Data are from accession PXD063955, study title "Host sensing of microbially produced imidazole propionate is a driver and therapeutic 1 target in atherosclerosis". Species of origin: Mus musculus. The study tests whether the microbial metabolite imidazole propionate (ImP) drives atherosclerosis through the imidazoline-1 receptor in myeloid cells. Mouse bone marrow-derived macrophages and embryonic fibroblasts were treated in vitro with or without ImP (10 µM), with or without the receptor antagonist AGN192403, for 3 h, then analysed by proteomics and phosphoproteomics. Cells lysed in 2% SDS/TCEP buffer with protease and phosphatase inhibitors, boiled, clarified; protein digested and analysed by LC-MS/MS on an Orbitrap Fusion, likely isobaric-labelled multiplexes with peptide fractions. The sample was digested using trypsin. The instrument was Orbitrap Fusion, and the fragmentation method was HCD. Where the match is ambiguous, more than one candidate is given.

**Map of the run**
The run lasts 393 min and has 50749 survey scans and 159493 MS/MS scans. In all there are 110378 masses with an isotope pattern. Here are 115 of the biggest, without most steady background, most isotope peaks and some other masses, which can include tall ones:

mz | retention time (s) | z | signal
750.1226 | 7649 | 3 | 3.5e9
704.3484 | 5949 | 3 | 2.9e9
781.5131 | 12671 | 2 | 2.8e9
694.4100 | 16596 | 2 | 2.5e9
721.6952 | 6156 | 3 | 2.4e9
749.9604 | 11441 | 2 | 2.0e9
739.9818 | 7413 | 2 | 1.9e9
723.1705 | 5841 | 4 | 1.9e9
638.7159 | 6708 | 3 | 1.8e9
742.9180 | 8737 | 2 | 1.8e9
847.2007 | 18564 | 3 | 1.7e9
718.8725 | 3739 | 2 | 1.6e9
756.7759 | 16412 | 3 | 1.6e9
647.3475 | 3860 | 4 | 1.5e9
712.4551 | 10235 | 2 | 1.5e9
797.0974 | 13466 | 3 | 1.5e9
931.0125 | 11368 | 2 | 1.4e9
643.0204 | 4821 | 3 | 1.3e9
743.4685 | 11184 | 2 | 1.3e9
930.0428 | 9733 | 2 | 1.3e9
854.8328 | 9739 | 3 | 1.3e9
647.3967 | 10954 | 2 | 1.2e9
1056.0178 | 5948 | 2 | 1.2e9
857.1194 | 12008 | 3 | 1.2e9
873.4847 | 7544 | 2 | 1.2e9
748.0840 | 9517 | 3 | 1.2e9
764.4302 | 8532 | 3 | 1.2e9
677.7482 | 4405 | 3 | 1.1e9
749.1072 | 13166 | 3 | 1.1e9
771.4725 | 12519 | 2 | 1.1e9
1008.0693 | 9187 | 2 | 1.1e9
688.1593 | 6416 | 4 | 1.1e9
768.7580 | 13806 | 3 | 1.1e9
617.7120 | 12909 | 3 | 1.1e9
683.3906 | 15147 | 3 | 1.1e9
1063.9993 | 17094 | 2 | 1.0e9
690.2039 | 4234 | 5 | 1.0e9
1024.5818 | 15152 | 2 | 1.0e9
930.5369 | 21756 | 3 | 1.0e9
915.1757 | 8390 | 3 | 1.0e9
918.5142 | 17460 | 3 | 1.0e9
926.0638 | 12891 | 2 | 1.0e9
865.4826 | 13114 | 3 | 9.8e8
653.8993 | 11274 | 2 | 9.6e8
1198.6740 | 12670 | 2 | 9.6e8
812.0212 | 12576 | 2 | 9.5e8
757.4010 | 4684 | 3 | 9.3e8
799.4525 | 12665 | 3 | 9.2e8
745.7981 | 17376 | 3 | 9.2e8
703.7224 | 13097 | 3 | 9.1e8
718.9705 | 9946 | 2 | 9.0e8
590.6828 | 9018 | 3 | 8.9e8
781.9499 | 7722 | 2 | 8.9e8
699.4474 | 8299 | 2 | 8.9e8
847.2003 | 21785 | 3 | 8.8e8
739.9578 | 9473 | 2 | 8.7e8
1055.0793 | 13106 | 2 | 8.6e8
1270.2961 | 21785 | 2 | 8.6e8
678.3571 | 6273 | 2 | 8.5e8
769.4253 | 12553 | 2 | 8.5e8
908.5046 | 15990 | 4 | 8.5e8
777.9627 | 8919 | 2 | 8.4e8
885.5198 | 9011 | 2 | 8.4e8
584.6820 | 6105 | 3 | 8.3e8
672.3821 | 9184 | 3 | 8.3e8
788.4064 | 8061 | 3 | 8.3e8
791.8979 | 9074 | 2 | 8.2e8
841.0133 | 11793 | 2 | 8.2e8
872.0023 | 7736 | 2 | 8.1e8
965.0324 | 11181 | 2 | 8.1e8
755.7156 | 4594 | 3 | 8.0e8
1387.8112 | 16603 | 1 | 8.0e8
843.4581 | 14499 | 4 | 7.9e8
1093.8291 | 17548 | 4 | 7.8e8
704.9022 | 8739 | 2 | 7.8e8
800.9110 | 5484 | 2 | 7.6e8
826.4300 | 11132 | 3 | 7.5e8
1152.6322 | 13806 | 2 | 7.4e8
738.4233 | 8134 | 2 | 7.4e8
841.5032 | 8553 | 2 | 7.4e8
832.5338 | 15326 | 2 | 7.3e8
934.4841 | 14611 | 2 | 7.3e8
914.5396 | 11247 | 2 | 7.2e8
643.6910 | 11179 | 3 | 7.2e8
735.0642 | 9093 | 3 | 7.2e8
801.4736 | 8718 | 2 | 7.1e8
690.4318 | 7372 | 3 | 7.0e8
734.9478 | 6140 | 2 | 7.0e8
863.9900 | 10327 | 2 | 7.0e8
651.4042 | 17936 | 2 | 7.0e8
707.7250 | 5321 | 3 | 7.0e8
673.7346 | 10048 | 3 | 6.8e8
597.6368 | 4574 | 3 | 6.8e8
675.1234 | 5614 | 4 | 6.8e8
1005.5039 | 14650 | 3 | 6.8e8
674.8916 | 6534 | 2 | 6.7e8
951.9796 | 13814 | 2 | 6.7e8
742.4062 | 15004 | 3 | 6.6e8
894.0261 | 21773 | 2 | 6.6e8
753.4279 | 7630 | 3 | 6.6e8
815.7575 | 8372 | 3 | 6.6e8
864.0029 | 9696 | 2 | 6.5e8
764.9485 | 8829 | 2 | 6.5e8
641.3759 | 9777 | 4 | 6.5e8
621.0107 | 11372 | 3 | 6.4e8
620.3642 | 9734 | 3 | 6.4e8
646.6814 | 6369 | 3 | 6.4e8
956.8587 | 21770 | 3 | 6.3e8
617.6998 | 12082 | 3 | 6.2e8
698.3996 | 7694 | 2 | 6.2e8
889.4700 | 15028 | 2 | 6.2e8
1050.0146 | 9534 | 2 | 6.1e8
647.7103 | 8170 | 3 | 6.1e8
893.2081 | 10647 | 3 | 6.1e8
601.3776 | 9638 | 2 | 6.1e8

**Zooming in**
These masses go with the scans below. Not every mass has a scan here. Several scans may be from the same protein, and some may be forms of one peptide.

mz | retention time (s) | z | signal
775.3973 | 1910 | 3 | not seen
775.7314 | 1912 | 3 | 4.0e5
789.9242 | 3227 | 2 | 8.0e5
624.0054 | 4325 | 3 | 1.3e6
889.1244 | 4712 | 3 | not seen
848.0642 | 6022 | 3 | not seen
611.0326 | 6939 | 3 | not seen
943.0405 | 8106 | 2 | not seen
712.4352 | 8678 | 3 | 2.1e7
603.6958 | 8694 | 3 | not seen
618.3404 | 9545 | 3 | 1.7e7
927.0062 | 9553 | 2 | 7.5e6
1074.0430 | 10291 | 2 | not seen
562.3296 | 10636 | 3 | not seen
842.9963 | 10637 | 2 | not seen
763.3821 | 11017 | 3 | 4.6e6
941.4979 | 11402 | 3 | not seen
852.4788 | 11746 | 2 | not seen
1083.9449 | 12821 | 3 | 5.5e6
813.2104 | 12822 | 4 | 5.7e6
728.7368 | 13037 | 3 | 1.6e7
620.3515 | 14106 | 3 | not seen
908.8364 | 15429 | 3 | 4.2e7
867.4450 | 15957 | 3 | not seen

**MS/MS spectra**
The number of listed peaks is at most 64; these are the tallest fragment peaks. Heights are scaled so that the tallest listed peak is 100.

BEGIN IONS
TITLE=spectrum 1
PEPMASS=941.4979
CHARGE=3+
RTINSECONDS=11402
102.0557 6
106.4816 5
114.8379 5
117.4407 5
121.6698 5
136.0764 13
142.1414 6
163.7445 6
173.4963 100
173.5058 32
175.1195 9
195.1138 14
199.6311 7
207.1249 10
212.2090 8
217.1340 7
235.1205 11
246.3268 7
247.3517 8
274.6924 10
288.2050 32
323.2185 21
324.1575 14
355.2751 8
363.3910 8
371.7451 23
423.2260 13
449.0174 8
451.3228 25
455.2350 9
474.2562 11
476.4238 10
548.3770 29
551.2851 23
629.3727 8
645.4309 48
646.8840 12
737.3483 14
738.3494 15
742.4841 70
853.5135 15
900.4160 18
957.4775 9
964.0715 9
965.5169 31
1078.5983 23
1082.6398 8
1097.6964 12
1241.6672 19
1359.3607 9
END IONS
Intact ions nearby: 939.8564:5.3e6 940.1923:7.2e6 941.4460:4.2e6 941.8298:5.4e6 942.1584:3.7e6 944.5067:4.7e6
Peptide matches:
  (+304.21)-TLTETDLYC(+57.02)EPPEVQPPPK(+304.21) (fairly high, 90%)
Protein: Plexin-B2 (Plxnb2, B2RXS4)
Fragment ions: y1 at 451.3228 | y2 at 548.3770 | y2 2+ at 274.6924 | y3 at 645.4309 | y3 2+ at 323.2185 | y4 at 742.4841 | y4 2+ at 371.7451 | y9 2+ at 646.8840 | b6 at 965.5169 | b7 at 1078.5983 | b8 at 1241.6672 | y5-NH3 at 853.5135 | int. PP at 195.1138 | int. EPP at 324.1575 | int. PPEV at 423.2260 | int. PPEVQ at 551.2851 | imm E at 102.0557 | imm Y at 136.0764

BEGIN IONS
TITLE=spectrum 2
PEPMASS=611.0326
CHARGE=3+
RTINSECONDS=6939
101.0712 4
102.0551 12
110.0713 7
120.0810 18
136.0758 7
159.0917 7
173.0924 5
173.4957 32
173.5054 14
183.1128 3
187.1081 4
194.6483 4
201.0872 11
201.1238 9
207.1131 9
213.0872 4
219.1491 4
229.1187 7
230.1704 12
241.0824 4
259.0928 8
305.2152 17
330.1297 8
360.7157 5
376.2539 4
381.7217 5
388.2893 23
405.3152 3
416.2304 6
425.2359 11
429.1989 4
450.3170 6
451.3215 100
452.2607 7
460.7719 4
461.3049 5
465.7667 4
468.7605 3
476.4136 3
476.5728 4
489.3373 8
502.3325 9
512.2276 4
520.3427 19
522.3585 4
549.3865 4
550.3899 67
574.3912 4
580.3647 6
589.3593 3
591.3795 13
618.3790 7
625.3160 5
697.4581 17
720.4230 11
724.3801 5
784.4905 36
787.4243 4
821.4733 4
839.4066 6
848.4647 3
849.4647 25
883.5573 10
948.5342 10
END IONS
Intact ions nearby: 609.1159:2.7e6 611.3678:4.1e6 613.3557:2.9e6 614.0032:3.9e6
Peptide matches:
  SK(+304.21)AEEVVSFVK(+304.21) (high, 99%)
Protein: FUN14 domain-containing protein 2 (Fundc2, Q9D6K8)
Fragment ions: y1 at 451.3215 | y2 at 550.3899 | y3 at 697.4581 | y4 at 784.4905 | y5 at 883.5573 | b2 at 520.3427 | b3 at 591.3795 | b4 at 720.4230 | b4 2+ at 360.7157 | b5 at 849.4647 | b5 2+ at 425.2359 | b6 at 948.5342 | b2-H2O at 502.3325 | b5-H2O 2+ at 416.2304 | b6-H2O 2+ at 465.7667 | a5 at 821.4733 | int. AE-CO at 173.0924 | int. VS at 187.1081 | int. AE at 201.0872 | int. EV-CO at 201.1238 | int. EV at 229.1187 | int. EE-H2O at 241.0824 | int. EE at 259.0928 | int. AEE at 330.1297 | int. AEEV at 429.1989 | imm E at 102.0551 | imm F at 120.0810 | cleaved tag at 305.2152

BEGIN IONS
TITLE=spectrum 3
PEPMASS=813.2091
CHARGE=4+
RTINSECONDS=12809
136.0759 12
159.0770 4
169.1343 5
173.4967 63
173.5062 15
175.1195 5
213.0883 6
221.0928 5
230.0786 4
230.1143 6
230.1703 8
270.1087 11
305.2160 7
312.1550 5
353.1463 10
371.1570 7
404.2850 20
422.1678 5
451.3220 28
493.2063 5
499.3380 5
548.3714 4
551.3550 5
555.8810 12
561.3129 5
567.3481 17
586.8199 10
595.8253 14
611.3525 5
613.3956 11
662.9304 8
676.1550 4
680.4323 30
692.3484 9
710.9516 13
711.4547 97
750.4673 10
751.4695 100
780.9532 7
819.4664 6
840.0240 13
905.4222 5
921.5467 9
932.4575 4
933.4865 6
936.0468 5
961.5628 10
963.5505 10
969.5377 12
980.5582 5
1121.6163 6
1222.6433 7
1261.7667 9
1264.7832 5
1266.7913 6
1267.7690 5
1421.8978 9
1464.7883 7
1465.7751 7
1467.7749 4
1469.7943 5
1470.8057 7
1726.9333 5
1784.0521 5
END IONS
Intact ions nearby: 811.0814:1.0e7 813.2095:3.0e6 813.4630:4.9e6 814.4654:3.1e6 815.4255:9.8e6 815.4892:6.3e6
Peptide matches:
  (+304.21)-VYLAPDGTSAEYGSIPVDINK(+304.21)K(+304.21) (high, 99%)
Protein: Plexin-B2 (Plxnb2, B2RXS4)
Fragment ions: y1 at 451.3220 | y3 2+ at 499.3380 | y4 2+ at 555.8810 | y5 2+ at 613.3956 | y6 2+ at 662.9304 | y7 at 1421.8978 | y7 2+ at 711.4547 | y10 2+ at 840.0240 | b1 at 404.2850 | b2 at 567.3481 | b3 at 680.4323 | b4 at 751.4695 | b6 at 963.5505 | b8 at 1121.6163 | int. GT at 159.0770 | int. PD at 213.0883 | int. YG at 221.0928 | int. PDG at 270.1087 | int. PVD at 312.1550 | int. PDGT at 371.1570 | imm Y at 136.0759 | cleaved tag at 305.2160

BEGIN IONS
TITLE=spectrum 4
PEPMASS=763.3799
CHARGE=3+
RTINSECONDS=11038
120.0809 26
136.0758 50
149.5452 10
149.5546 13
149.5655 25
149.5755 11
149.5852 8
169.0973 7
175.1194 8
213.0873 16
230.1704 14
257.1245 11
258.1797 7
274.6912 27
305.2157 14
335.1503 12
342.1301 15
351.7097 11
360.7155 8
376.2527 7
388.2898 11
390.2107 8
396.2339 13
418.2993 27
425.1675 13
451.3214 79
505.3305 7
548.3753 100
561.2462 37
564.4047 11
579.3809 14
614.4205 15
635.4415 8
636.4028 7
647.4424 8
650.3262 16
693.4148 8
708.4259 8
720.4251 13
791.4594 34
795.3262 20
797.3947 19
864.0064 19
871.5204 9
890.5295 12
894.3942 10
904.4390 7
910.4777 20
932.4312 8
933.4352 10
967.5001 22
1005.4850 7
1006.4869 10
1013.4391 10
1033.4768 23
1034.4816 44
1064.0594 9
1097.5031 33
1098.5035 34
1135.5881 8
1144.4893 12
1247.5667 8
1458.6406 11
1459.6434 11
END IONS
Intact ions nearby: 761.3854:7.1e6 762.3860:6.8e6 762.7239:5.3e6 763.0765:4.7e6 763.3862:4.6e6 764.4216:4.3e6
Peptide matches:
  (+304.21)-LPVQEC(+57.02)LSYVTC(+57.02)AQC(+57.02)R (fairly high, 90%)
Protein: Plexin-B2 (Plxnb2, B2RXS4)
Fragment ions: y1 at 175.1194 | y2 at 335.1503 | y6 at 795.3262 | y7 at 894.3942 | y9 at 1144.4893 | b1 at 418.2993 | b3 at 614.4205 | b5 at 871.5204 | imm Y at 136.0758 | cleaved tag at 305.2157

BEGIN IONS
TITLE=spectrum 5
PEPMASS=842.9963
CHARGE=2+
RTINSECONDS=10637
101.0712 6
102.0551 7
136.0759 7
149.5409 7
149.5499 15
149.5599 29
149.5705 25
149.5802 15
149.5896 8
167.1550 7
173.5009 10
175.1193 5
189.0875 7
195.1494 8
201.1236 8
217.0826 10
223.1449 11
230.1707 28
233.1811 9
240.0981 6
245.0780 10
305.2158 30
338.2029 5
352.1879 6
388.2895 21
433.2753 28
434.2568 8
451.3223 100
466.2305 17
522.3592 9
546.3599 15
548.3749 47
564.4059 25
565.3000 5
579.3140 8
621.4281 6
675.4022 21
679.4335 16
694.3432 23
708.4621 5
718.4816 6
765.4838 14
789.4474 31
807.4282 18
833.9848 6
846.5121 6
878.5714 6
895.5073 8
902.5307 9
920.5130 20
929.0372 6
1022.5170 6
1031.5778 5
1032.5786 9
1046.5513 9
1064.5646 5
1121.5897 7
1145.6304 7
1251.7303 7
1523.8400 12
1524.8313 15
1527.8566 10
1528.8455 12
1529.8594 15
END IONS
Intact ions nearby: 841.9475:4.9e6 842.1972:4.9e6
Peptide matches:
  (+304.21)-EMELLGSVAK(+304.21) (high, 99%)
Protein: Protein diaphanous homolog 3 (Diaph3, Q9Z207)
Fragment ions: y1 at 451.3223 | y2 at 522.3592 | y3 at 621.4281 | y4 at 708.4621 | y5 at 765.4838 | y6 at 878.5714 | y9 at 1251.7303 | b1 at 434.2568 | b2 at 565.3000 | b3 at 694.3432 | b4 at 807.4282 | b5 at 920.5130 | b7 at 1064.5646 | b7-H2O at 1046.5513 | b8-H2O at 1145.6304 | precursor-H2O 2+ at 833.9848 | imm E at 102.0551 | cleaved tag at 305.2158
Likely co-fragmented peptide: (+304.21)-QLENLEQQK(+304.21)YDDEDISEDIK(+304.21) [z=4] - b2 at 546.3599 | y2 at 564.4059 | b3 at 675.4022 | y3 at 679.4335 | b4 at 789.4474 | y5 at 895.5073 | b5 at 902.5307 | b6 at 1031.5778

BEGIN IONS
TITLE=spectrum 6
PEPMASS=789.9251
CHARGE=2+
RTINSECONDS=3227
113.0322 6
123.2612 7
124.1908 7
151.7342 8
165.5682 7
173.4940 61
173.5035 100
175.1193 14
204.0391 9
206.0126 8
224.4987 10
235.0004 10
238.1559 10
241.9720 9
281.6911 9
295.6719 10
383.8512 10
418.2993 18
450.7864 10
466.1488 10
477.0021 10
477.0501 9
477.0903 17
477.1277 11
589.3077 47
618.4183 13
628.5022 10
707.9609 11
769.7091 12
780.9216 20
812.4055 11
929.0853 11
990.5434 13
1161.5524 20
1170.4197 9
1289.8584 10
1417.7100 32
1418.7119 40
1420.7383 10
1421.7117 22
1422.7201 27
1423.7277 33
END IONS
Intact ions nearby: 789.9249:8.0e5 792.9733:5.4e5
Peptide matches:
  (+304.21)-LTVQEDAAASNR (fairly high, 90%)
Protein: Glutathione S-transferase C-terminal domain-containing protein (Gstcd, Q5RL51)
Fragment ions: y1 at 175.1193 | y6 at 589.3077 | y11 at 1161.5524 | b1 at 418.2993 | b3 at 618.4183 | b6 at 990.5434 | precursor-H2O 2+ at 780.9216

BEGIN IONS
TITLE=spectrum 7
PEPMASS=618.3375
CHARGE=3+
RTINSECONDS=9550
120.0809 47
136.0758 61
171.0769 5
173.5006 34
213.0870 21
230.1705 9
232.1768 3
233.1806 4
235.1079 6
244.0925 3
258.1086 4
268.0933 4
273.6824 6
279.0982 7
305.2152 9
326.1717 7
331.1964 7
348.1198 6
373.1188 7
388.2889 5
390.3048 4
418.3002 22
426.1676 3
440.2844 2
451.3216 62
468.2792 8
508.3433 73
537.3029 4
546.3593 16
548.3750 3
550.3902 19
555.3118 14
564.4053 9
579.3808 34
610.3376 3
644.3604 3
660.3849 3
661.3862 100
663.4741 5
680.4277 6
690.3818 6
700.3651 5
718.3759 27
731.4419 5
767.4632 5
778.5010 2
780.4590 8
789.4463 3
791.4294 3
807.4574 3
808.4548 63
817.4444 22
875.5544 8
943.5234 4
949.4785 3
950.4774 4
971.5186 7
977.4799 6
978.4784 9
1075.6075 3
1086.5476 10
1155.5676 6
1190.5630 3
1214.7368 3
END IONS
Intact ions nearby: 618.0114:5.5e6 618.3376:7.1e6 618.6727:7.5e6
Peptide matches:
  (+304.21)-LQDFYDSTAGK(+304.21) (high, 99%)
Protein: 5'-deoxynucleotidase HDDC2 (Hddc2, Q3SXD3)
Fragment ions: y1 at 451.3216 | y2 at 508.3433 | y3 at 579.3808 | y4 at 680.4277 | y5 at 767.4632 | b1 at 418.3002 | b2 at 546.3593 | b3 at 661.3862 | b4 at 808.4548 | b5 at 971.5186 | b6 at 1086.5476 | b3-NH3 at 644.3604 | b4-NH3 at 791.4294 | b7-H2O at 1155.5676 | a1 at 390.3048 | a4 at 780.4590 | a5 at 943.5234 | int. QD at 244.0925 | int. YD at 279.0982 | int. DFY at 426.1676 | imm F at 120.0809 | imm Y at 136.0758 | cleaved tag at 305.2152
Likely co-fragmented peptide: (+304.21)-YSYVC(+57.02)PDLVK(+304.21) [z=3] - y2 at 550.3902 | b2 at 555.3118 | y3 at 663.4741 | b3 at 718.3759 | y4 at 778.5010 | b4 at 817.4444 | y5 at 875.5544 | b5 at 977.4799

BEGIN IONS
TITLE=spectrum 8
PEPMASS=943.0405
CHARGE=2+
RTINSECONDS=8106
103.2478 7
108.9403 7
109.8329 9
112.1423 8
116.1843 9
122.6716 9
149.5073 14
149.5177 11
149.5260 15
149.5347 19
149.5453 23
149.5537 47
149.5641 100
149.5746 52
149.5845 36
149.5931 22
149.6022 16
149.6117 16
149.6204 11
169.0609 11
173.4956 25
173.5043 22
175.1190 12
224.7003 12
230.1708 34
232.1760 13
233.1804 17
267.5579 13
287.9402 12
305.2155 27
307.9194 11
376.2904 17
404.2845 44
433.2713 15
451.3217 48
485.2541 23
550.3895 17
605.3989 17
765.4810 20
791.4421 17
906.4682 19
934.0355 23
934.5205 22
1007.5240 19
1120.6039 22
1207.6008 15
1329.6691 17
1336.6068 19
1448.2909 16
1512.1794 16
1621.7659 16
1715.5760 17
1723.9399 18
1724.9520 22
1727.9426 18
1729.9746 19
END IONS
Peptide matches:
  (+304.21)-VLNC(+57.02)DTISQVK(+304.21) (high, 99%)
Protein: Plexin-B2 (Plxnb2, B2RXS4)
Fragment ions: y1 at 451.3217 | y2 at 550.3895 | y4 at 765.4810 | b1 at 404.2845 | b4 at 791.4421 | b5 at 906.4682 | b6 at 1007.5240 | b7 at 1120.6039 | a1 at 376.2904 | precursor-H2O 2+ at 934.0355 | precursor-NH3 2+ at 934.5205 | cleaved tag at 305.2155

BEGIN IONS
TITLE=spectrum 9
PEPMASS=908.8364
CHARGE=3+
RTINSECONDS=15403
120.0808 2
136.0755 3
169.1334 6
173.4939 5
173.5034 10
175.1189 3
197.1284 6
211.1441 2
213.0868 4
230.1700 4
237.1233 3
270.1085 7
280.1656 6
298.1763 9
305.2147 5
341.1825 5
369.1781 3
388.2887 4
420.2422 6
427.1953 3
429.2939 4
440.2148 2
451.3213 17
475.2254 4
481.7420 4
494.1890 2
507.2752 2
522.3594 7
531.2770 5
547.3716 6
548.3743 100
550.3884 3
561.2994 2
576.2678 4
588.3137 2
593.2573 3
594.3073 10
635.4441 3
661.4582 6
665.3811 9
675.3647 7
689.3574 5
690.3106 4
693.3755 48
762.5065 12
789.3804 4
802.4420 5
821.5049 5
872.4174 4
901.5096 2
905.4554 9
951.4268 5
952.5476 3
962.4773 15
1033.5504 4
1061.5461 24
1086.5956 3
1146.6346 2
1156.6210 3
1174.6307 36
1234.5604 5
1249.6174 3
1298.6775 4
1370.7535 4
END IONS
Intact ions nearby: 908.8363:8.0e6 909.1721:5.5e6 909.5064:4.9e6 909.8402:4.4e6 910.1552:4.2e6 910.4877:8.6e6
Peptide matches: unknown

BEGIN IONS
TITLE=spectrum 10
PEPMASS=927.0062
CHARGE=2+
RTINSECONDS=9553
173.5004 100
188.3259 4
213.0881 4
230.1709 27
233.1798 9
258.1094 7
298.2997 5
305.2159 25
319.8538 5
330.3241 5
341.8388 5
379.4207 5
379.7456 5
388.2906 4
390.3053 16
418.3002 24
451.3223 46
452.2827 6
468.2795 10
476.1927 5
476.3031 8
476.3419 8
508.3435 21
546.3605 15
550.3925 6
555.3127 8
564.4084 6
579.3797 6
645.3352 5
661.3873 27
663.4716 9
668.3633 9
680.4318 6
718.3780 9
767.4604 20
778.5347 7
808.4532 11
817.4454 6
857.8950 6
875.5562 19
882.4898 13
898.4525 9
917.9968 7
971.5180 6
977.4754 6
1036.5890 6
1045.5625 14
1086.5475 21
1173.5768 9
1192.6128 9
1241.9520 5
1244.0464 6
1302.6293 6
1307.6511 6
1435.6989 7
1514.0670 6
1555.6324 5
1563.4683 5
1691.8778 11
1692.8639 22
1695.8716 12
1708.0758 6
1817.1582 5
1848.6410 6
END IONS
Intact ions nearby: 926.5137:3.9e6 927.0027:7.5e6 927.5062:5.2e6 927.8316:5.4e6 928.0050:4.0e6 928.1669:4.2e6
Same neutral mass as scan 7, in a different charge state and at about the same time. Recurring here: that scan's b4, b5, b6, y1, y2, y3, y4 and y5.
Peptide matches:
  (+304.21)-LQDFYDSTAGK(+304.21) (fairly high, 90%)
Protein: 5'-deoxynucleotidase HDDC2 (Hddc2, Q3SXD3)
Fragment ions: y1 at 451.3223 | y2 at 508.3435 | y3 at 579.3797 | y4 at 680.4318 | y5 at 767.4604 | y6 at 882.4898 | y7 at 1045.5625 | y8 at 1192.6128 | y9 at 1307.6511 | y10 at 1435.6989 | b1 at 418.3002 | b2 at 546.3605 | b3 at 661.3873 | b4 at 808.4532 | b5 at 971.5180 | b6 at 1086.5475 | b7 at 1173.5768 | a1 at 390.3053 | precursor-H2O 2+ at 917.9968 | cleaved tag at 305.2159
Likely co-fragmented peptide: (+304.21)-YSYVC(+57.02)PDLVK(+304.21) [z=2] - y2 at 550.3925 | b2 at 555.3127 | y3 at 663.4716 | b3 at 718.3780 | b4 at 817.4454 | y5 at 875.5562 | b5 at 977.4754

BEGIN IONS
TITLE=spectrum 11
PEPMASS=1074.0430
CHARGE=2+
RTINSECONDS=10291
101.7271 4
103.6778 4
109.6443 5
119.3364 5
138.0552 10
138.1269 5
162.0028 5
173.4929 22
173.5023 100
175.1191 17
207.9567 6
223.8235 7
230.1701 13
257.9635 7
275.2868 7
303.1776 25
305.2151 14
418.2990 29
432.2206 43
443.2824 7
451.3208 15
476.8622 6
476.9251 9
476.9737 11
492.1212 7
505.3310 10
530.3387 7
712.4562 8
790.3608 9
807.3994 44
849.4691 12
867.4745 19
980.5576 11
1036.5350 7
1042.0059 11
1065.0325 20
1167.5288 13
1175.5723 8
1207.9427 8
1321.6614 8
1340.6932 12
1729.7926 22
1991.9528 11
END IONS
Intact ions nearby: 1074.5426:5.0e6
Peptide matches:
  (+304.21)-LSTSSSISSADLFDEQR (high, 99%)
Protein: ADP-ribosylation factor GTPase-activating protein 3 (Arfgap3, Q9D8S3)
Fragment ions: y1 at 175.1191 | y2 at 303.1776 | y3 at 432.2206 | y6 at 807.3994 | y10 at 1167.5288 | y16 at 1729.7926 | b1 at 418.2990 | b2 at 505.3310 | b6 at 867.4745 | b7 at 980.5576 | b11 at 1340.6932 | b6-H2O at 849.4691 | precursor-H2O 2+ at 1065.0325 | cleaved tag at 305.2151

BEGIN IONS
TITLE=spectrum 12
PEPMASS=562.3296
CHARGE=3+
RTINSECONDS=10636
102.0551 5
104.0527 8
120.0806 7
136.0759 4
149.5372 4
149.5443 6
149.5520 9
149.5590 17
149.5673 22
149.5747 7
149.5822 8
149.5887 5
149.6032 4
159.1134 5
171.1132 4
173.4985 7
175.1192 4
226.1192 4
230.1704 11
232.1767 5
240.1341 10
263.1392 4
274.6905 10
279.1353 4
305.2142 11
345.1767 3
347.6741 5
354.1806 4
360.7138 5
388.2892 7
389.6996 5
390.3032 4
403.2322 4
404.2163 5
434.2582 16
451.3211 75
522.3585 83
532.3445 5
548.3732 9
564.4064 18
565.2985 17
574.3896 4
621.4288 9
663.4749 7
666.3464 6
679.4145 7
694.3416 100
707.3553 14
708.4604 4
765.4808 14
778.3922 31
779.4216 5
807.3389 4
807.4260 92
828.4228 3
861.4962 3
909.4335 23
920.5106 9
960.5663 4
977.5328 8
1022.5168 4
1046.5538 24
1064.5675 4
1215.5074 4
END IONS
Same neutral mass as scan 5, in a different charge state and at about the same time. Shared peaks include scan 5's b4, b5, b7, y1, y2, y3, y4 and y5.
Peptide matches:
  (+304.21)-EMELLGSVAK(+304.21) (high, 99%)
Protein: Protein diaphanous homolog 3 (Diaph3, Q9Z207)
Fragment ions: y1 at 451.3211 | y2 at 522.3585 | y3 at 621.4288 | y4 at 708.4604 | y5 at 765.4808 | b1 at 434.2582 | b2 at 565.2985 | b3 at 694.3416 | b4 at 807.4260 | b5 at 920.5106 | b6 at 977.5328 | b7 at 1064.5675 | b7-H2O at 1046.5538 | a3 at 666.3464 | int. LG at 171.1132 | imm E at 102.0551 | imm M at 104.0527 | cleaved tag at 305.2142

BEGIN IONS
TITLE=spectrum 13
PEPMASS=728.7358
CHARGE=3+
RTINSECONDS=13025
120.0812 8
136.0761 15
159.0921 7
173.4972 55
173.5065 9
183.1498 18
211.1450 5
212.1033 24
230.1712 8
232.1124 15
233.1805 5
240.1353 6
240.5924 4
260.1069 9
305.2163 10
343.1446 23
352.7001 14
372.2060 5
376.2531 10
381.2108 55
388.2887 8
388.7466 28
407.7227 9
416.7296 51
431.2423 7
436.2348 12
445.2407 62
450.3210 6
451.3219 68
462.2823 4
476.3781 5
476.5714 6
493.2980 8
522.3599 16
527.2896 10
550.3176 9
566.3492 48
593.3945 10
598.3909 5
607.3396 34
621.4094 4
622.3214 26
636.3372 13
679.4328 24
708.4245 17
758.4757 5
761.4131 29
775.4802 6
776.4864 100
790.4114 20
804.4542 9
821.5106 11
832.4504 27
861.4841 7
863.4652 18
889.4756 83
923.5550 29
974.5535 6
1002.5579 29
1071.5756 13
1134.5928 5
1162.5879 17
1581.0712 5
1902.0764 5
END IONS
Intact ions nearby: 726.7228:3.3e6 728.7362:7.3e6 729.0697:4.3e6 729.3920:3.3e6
Peptide matches:
  (+304.21)-STGGPGAGLC(+57.02)VFPLDK(+304.21) (high, 99%)
Protein: Plexin-B2 (Plxnb2, B2RXS4)
Fragment ions: y1 at 451.3219 | y2 at 566.3492 | y3 at 679.4328 | y4 at 776.4864 | y4 2+ at 388.7466 | y5 at 923.5550 | y5 2+ at 462.2823 | b2 at 493.2980 | b3 at 550.3176 | b4 at 607.3396 | b6 at 761.4131 | b7 at 832.4504 | b8 at 889.4756 | b9 at 1002.5579 | b10 at 1162.5879 | y4-H2O at 758.4757 | a7 at 804.4542 | a8 at 861.4841 | a10 at 1134.5928 | int. PL-CO at 183.1498 | int. PL at 211.1450 | int. GGP at 212.1033 | int. C(+57.02)V-CO at 232.1124 | int. C(+57.02)V at 260.1069 | imm F at 120.0812 | cleaved tag at 305.2163
Likely co-fragmented peptide: (+304.21)-AMDPAVPNMMIDAAK(+304.21) [z=3] - y2 at 522.3599 | y3 at 593.3945 | b3 at 622.3214 | y4 at 708.4245 | b5 at 790.4114 | y5 at 821.5106

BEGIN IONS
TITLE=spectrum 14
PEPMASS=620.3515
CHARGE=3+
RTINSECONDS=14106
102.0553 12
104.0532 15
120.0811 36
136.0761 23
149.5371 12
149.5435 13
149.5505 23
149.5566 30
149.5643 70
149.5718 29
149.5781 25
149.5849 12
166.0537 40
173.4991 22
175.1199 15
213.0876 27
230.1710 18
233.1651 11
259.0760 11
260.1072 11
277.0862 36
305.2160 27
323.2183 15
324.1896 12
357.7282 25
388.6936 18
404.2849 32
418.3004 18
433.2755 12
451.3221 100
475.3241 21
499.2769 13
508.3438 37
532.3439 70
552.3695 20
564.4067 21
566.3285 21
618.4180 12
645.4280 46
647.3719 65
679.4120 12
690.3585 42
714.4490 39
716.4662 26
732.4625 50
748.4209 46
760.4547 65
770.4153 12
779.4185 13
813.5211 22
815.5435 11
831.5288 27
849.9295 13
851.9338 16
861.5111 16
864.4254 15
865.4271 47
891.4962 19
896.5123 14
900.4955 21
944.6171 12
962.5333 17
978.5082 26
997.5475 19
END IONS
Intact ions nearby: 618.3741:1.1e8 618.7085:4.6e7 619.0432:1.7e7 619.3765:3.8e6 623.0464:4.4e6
Peptide matches:
  (+304.21)-INSEIPPLPFPSSR picked at isotope +1 (high, 99%)
Protein: HECT-type E3 ubiquitin transferase (Herc1, E9PZP8)
Fragment ions: y1 at 175.1199 | y6 at 690.3585 | y8 at 900.4955 | y9 at 997.5475 | y9 2+ at 499.2769 | b1 at 418.3004 | b2 at 532.3439 | b4 at 748.4209 | b5 at 861.5111 | imm E at 102.0553 | imm F at 120.0811 | cleaved tag at 305.2160

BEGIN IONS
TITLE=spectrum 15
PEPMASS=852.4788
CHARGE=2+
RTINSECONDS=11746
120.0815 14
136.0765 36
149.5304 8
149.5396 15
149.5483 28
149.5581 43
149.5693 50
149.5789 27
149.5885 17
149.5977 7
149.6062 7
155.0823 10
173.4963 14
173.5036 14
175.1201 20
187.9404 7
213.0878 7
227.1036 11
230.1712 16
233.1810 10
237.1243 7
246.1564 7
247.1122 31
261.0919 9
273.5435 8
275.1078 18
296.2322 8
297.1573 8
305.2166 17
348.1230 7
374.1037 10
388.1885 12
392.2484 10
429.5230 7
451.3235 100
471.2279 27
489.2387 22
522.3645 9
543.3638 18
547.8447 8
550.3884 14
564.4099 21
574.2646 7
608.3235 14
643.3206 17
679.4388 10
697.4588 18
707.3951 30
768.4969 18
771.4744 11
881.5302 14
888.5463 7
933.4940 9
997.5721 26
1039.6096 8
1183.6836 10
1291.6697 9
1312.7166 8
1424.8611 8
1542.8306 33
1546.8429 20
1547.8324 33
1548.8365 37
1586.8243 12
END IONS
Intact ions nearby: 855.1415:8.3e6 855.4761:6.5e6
Peptide matches:
  (+304.21)-SESVPEVEALLAR (fairly high, 90%)
Protein: Protein diaphanous homolog 3 (Diaph3, Q9Z207)
Fragment ions: y1 at 175.1201 | y2 at 246.1564 | y5 at 543.3638 | y7 at 771.4744 | y9 at 997.5721 | y11 at 1183.6836 | y12 at 1312.7166 | b1 at 392.2484 | b3 at 608.3235 | b4 at 707.3951 | b6 at 933.4940 | cleaved tag at 305.2166

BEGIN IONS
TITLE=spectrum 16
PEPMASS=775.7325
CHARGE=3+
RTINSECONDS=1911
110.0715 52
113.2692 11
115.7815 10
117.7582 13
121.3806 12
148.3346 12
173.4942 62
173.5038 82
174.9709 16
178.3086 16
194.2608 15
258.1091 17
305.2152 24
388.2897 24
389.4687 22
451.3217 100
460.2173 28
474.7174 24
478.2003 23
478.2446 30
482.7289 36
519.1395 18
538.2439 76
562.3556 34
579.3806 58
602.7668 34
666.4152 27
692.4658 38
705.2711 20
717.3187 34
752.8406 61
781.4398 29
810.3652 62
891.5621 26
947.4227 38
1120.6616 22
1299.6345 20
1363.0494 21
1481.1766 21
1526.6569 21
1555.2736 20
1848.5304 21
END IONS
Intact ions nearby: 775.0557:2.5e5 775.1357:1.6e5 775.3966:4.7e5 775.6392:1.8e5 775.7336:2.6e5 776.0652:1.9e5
Peptide matches:
  (+304.21)-EC(+57.02)TDHQETQAQLQK(+304.21) picked at isotope +1 (high, 99%)
Protein: Protein diaphanous homolog 3 (Diaph3, Q9Z207)
Fragment ions: y1 at 451.3217 | y2 at 579.3806 | y3 at 692.4658 | y5 at 891.5621 | y7 at 1120.6616 | b4 at 810.3652 | b5 at 947.4227 | b6 2+ at 538.2439 | b7 2+ at 602.7668 | b9 2+ at 717.3187 | b10 2+ at 752.8406 | y2-NH3 at 562.3556 | int. QE at 258.1091 | imm H at 110.0715 | cleaved tag at 305.2152

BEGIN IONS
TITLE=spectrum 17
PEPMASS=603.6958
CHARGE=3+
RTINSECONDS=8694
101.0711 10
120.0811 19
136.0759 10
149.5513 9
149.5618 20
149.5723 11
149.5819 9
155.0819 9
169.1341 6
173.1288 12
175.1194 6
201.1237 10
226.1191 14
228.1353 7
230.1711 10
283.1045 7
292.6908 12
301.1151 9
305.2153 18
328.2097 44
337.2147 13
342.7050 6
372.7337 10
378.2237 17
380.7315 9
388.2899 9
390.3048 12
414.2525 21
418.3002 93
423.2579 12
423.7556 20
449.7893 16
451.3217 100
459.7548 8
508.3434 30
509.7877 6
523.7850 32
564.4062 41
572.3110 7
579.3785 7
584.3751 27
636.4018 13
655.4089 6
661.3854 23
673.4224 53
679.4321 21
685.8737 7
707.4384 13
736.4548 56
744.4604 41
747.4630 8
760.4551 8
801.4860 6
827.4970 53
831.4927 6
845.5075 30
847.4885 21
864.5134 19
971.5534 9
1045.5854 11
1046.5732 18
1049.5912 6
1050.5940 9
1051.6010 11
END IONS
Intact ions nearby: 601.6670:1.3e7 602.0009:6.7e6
Peptide matches:
  (+304.21)-GLGEVAGTIAGQK(+304.21) (fairly high, 85%)
Protein: N(6)-adenosine-methyltransferase catalytic subunit METTL3 (Mettl3, Q8C3P7)
Fragment ions: y1 at 451.3217 | y2 at 579.3785 | y3 at 636.4018 | y4 at 707.4384 | b4 at 661.3854 | b5 at 760.4551 | b6 at 831.4927 | b8-H2O at 971.5534 | imm Q at 101.0711 | cleaved tag at 305.2153
Likely co-fragmented peptide: (+304.21)-LPSAATVQGDLK(+304.21) [z=3] - y2 at 564.4062 | b4 at 673.4224 | y3 at 679.4321 | y4 at 736.4548 | b5 at 744.4604 | b6 at 845.5075 | y5 at 864.5134

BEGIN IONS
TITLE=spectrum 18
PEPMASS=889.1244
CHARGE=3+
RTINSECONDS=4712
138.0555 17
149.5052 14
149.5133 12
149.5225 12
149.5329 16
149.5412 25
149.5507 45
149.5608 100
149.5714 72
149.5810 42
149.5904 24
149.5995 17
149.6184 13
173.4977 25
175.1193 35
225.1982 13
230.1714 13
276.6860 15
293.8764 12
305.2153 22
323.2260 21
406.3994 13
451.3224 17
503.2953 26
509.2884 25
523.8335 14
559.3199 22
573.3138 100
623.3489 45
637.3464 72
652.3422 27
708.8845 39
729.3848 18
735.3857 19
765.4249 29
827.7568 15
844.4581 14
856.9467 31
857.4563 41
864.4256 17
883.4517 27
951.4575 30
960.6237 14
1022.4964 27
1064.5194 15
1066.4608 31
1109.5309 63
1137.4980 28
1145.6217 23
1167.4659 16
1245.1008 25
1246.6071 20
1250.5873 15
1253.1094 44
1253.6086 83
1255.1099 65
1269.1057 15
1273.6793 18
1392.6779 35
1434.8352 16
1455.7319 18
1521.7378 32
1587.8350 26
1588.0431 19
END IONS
Peptide matches:
  (+304.21)-REEGQLQQPSVSASEGTGLMTR (fairly high, 90%)
Protein: HECT-type E3 ubiquitin transferase (Herc1, E9PZP8)
Fragment ions: y1 at 175.1193 | y7 at 735.3857 | y8 at 864.4256 | y9 at 951.4575 | y10 at 1022.4964 | y11 at 1109.5309 | y14 at 1392.6779 | b6 2+ at 509.2884 | b7 at 1145.6217 | b7 2+ at 573.3138 | b8 at 1273.6793 | b8 2+ at 637.3464 | b10 2+ at 729.3848 | b18-H2O 2+ at 1064.5194 | precursor-NH3 3+ at 883.4517 | cleaved tag at 305.2153

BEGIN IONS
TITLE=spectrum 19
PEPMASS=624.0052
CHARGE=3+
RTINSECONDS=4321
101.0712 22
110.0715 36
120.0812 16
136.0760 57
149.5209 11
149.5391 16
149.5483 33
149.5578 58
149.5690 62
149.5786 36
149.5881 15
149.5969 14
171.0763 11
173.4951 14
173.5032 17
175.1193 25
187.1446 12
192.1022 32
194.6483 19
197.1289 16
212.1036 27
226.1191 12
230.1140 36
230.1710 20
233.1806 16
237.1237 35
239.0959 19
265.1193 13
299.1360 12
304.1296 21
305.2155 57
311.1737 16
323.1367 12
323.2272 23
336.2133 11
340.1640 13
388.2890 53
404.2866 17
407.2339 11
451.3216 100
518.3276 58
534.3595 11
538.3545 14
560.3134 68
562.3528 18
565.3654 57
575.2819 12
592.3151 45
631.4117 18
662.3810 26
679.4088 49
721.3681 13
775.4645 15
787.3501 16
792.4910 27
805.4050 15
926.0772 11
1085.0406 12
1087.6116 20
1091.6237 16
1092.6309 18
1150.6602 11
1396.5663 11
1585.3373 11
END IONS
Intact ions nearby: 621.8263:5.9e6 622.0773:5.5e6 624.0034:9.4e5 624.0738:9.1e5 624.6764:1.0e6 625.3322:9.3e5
Peptide matches:
  YTGASLQGATQLNNK(+304.21) (fairly high, 90%)
Protein: Histone deacetylase 3 (Hdac3, O88895)
Fragment ions: y1 at 451.3216 | y2 at 565.3654 | y3 at 679.4088 | y4 at 792.4910 | y7 at 1092.6309 | b2 at 265.1193 | y3-NH3 at 662.3810 | y4-NH3 at 775.4645 | b3-H2O at 304.1296 | b6-H2O at 575.2819 | a2 at 237.1237 | int. TGA-H2O at 212.1036 | int. TGA at 230.1140 | imm Q at 101.0712 | imm Y at 136.0760 | cleaved tag at 305.2155

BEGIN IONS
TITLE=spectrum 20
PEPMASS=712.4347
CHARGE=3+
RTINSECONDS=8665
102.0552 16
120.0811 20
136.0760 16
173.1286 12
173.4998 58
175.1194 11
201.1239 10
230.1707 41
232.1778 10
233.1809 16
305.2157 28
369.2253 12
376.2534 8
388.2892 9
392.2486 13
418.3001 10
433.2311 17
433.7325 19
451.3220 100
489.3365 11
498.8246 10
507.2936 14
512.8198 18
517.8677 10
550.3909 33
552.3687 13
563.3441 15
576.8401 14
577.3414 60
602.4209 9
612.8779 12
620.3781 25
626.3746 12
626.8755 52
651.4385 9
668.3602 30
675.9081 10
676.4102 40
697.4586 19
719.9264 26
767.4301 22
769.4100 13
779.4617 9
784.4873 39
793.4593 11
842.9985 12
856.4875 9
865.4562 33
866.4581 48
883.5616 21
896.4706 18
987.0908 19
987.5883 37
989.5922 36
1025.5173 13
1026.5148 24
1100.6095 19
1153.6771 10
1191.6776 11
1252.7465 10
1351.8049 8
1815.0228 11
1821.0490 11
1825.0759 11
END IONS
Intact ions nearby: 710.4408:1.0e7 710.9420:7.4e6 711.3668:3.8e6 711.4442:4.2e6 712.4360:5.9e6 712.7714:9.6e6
Compared with scan 2, this peptide measures about 304.21 Da heavier. The peaks in common include scan 2's y1, y2, y3, y4 and y5. Shifted by that mass, divided by the ion's charge: scan 2's b4 2+ to 512.8198, b5 to 1153.6771, b5 2+ to 577.3414, b6 to 1252.7465.
Peptide matches:
  (+304.21)-SK(+304.21)AEEVVSFVK(+304.21) (high, 99%)
Protein: FUN14 domain-containing protein 2 (Fundc2, Q9D6K8)
Fragment ions: y1 at 451.3220 | y2 at 550.3909 | y3 at 697.4586 | y4 at 784.4873 | y5 at 883.5616 | b1 at 392.2486 | b4 2+ at 512.8198 | b5 at 1153.6771 | b5 2+ at 577.3414 | b6 at 1252.7465 | b6 2+ at 626.8755 | b7 at 1351.8049 | b7 2+ at 676.4102 | b8 2+ at 719.9264 | b9 2+ at 793.4593 | b10 2+ at 842.9985 | imm E at 102.0552 | imm F at 120.0811 | cleaved tag at 305.2157
Likely co-fragmented peptide: (+304.21)-SFEVEEIEPPNSTPPR [z=3] - y1 at 175.1194 | y3 at 369.2253 | b3 at 668.3602 | b4 at 767.4301 | y8 at 865.4562 | b5 at 896.4706 | b6 at 1025.5173

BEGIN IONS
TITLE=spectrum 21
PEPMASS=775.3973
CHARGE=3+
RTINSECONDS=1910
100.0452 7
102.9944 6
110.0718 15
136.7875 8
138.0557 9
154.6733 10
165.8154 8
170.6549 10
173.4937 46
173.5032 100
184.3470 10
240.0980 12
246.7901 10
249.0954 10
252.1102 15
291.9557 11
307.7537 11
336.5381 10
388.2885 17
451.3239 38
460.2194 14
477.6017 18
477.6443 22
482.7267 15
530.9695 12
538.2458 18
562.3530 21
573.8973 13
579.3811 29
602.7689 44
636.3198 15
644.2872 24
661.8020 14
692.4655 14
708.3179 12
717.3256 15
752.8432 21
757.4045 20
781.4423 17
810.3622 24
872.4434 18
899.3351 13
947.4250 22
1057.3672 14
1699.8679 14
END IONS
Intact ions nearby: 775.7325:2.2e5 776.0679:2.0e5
Peptide matches:
  (+304.21)-EC(+57.02)TDHQETQAQLQK(+304.21) (high, 99%)
Protein: Protein diaphanous homolog 3 (Diaph3, Q9Z207)
Fragment ions: y1 at 451.3239 | y2 at 579.3811 | y3 at 692.4655 | b4 at 810.3622 | b5 at 947.4250 | b6 2+ at 538.2458 | b7 2+ at 602.7689 | b9 2+ at 717.3256 | b10 2+ at 752.8432 | y2-NH3 at 562.3530 | b8-H2O 2+ at 644.2872 | b9-H2O 2+ at 708.3179 | imm H at 110.0718

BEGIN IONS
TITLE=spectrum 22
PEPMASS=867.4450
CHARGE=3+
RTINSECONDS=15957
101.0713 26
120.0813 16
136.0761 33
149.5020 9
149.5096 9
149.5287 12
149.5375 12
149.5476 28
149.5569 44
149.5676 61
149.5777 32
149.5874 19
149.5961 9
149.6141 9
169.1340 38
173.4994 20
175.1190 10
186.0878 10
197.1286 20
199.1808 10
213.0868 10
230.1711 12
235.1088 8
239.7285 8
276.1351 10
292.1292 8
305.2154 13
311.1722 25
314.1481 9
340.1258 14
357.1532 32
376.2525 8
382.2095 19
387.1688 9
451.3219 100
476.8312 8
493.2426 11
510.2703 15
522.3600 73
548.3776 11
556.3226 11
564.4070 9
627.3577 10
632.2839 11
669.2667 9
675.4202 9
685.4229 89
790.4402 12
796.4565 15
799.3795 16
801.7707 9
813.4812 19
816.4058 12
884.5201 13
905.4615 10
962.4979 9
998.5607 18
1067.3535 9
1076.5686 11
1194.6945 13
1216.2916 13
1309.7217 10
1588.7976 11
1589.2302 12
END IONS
Peptide matches:
  NNQFQALLQYADPVNAQYAK(+304.21) (fairly high, 90%)
Protein: Polypyrimidine tract-binding protein 3 (Ptbp3, Q8BHD7)
Fragment ions: y1 at 451.3219 | y2 at 522.3600 | y3 at 685.4229 | y4 at 813.4812 | y5 at 884.5201 | y6 at 998.5607 | y8 at 1194.6945 | y9 at 1309.7217 | b3 at 357.1532 | b5 at 632.2839 | b7 at 816.4058 | y4-NH3 at 796.4565 | b3-NH3 at 340.1258 | b7-NH3 at 799.3795 | int. PV-CO at 169.1340 | int. NA at 186.0878 | int. PV at 197.1286 | int. DP at 213.0868 | int. YA at 235.1088 | int. QF at 276.1351 | int. QY at 292.1292 | int. PVN at 311.1722 | int. NAQ at 314.1481 | int. PVNA at 382.2095 | int. PVNAQ at 510.2703 | imm Q at 101.0713 | imm F at 120.0813 | imm Y at 136.0761 | cleaved tag at 305.2154

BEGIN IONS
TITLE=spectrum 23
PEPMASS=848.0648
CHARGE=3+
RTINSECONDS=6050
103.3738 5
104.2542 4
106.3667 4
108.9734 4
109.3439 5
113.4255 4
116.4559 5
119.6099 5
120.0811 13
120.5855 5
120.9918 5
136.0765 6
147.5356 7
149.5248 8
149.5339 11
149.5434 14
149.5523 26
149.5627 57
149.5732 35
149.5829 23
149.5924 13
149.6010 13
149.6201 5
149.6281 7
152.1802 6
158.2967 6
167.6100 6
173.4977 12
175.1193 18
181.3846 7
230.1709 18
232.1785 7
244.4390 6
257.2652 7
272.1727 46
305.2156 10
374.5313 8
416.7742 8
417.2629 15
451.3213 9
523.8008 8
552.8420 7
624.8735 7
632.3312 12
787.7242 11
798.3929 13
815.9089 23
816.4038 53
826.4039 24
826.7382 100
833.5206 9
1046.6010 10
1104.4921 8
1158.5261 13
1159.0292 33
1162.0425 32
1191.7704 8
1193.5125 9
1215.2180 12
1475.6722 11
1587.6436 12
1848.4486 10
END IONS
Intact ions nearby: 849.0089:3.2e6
Peptide matches: unassigned

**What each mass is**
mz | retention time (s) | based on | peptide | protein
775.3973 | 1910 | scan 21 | (+304.21)-EC(+57.02)TDHQETQAQLQK(+304.21) | Diaph3
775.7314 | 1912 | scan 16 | (+304.21)-EC(+57.02)TDHQETQAQLQK(+304.21) picked at isotope +1 | Diaph3
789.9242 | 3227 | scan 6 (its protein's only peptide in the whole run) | (+304.21)-LTVQEDAAASNR | Gstcd (rests on one peptide)
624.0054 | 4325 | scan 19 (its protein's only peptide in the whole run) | YTGASLQGATQLNNK(+304.21) | Hdac3 (rests on one peptide)
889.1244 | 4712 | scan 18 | (+304.21)-REEGQLQQPSVSASEGTGLMTR | Herc1
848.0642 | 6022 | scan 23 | unknown | -
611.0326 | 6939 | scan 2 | SK(+304.21)AEEVVSFVK(+304.21) | Fundc2
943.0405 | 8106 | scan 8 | (+304.21)-VLNC(+57.02)DTISQVK(+304.21) | Plxnb2
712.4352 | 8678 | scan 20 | (+304.21)-SK(+304.21)AEEVVSFVK(+304.21) | Fundc2
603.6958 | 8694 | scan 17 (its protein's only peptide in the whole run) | (+304.21)-GLGEVAGTIAGQK(+304.21) | Mettl3 (rests on one peptide)
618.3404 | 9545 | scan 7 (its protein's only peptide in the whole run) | (+304.21)-LQDFYDSTAGK(+304.21) | Hddc2 (rests on one peptide)
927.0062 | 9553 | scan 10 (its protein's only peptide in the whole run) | (+304.21)-LQDFYDSTAGK(+304.21) | Hddc2 (rests on one peptide)
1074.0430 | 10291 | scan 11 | (+304.21)-LSTSSSISSADLFDEQR | Arfgap3
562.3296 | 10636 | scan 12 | (+304.21)-EMELLGSVAK(+304.21) | Diaph3
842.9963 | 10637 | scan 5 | (+304.21)-EMELLGSVAK(+304.21) | Diaph3
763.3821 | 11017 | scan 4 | (+304.21)-LPVQEC(+57.02)LSYVTC(+57.02)AQC(+57.02)R | Plxnb2
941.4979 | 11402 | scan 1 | (+304.21)-TLTETDLYC(+57.02)EPPEVQPPPK(+304.21) | Plxnb2
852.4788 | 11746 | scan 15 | (+304.21)-SESVPEVEALLAR | Diaph3
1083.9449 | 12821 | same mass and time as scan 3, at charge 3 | (+304.21)-VYLAPDGTSAEYGSIPVDINK(+304.21)K(+304.21) | Plxnb2
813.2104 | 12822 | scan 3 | (+304.21)-VYLAPDGTSAEYGSIPVDINK(+304.21)K(+304.21) | Plxnb2
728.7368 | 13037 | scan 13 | (+304.21)-STGGPGAGLC(+57.02)VFPLDK(+304.21) | Plxnb2
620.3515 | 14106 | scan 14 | (+304.21)-INSEIPPLPFPSSR picked at isotope +1 | Herc1
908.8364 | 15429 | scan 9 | unknown | -
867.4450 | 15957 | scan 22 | NNQFQALLQYADPVNAQYAK(+304.21) | Ptbp3

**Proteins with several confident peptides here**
- Scans 1, 3, 4, 8 and 13: 5 peptides of Plexin-B2 (Plxnb2, B2RXS4). These scans cover residues 304-319, 420-441, 466-481, 1145-1163 and 1485-1495 of its 1842 residues.
- Scans 5, 12, 15, 16 and 21: 3 peptides of Protein diaphanous homolog 3 (Diaph3, Q9Z207). These scans cover residues 498-511 and 1145-1167 of its 1171 residues.
- Scans 14 and 18: 2 peptides of HECT-type E3 ubiquitin transferase (Herc1, E9PZP8). These scans cover residues 772-785 and 1467-1488 of its 4859 residues.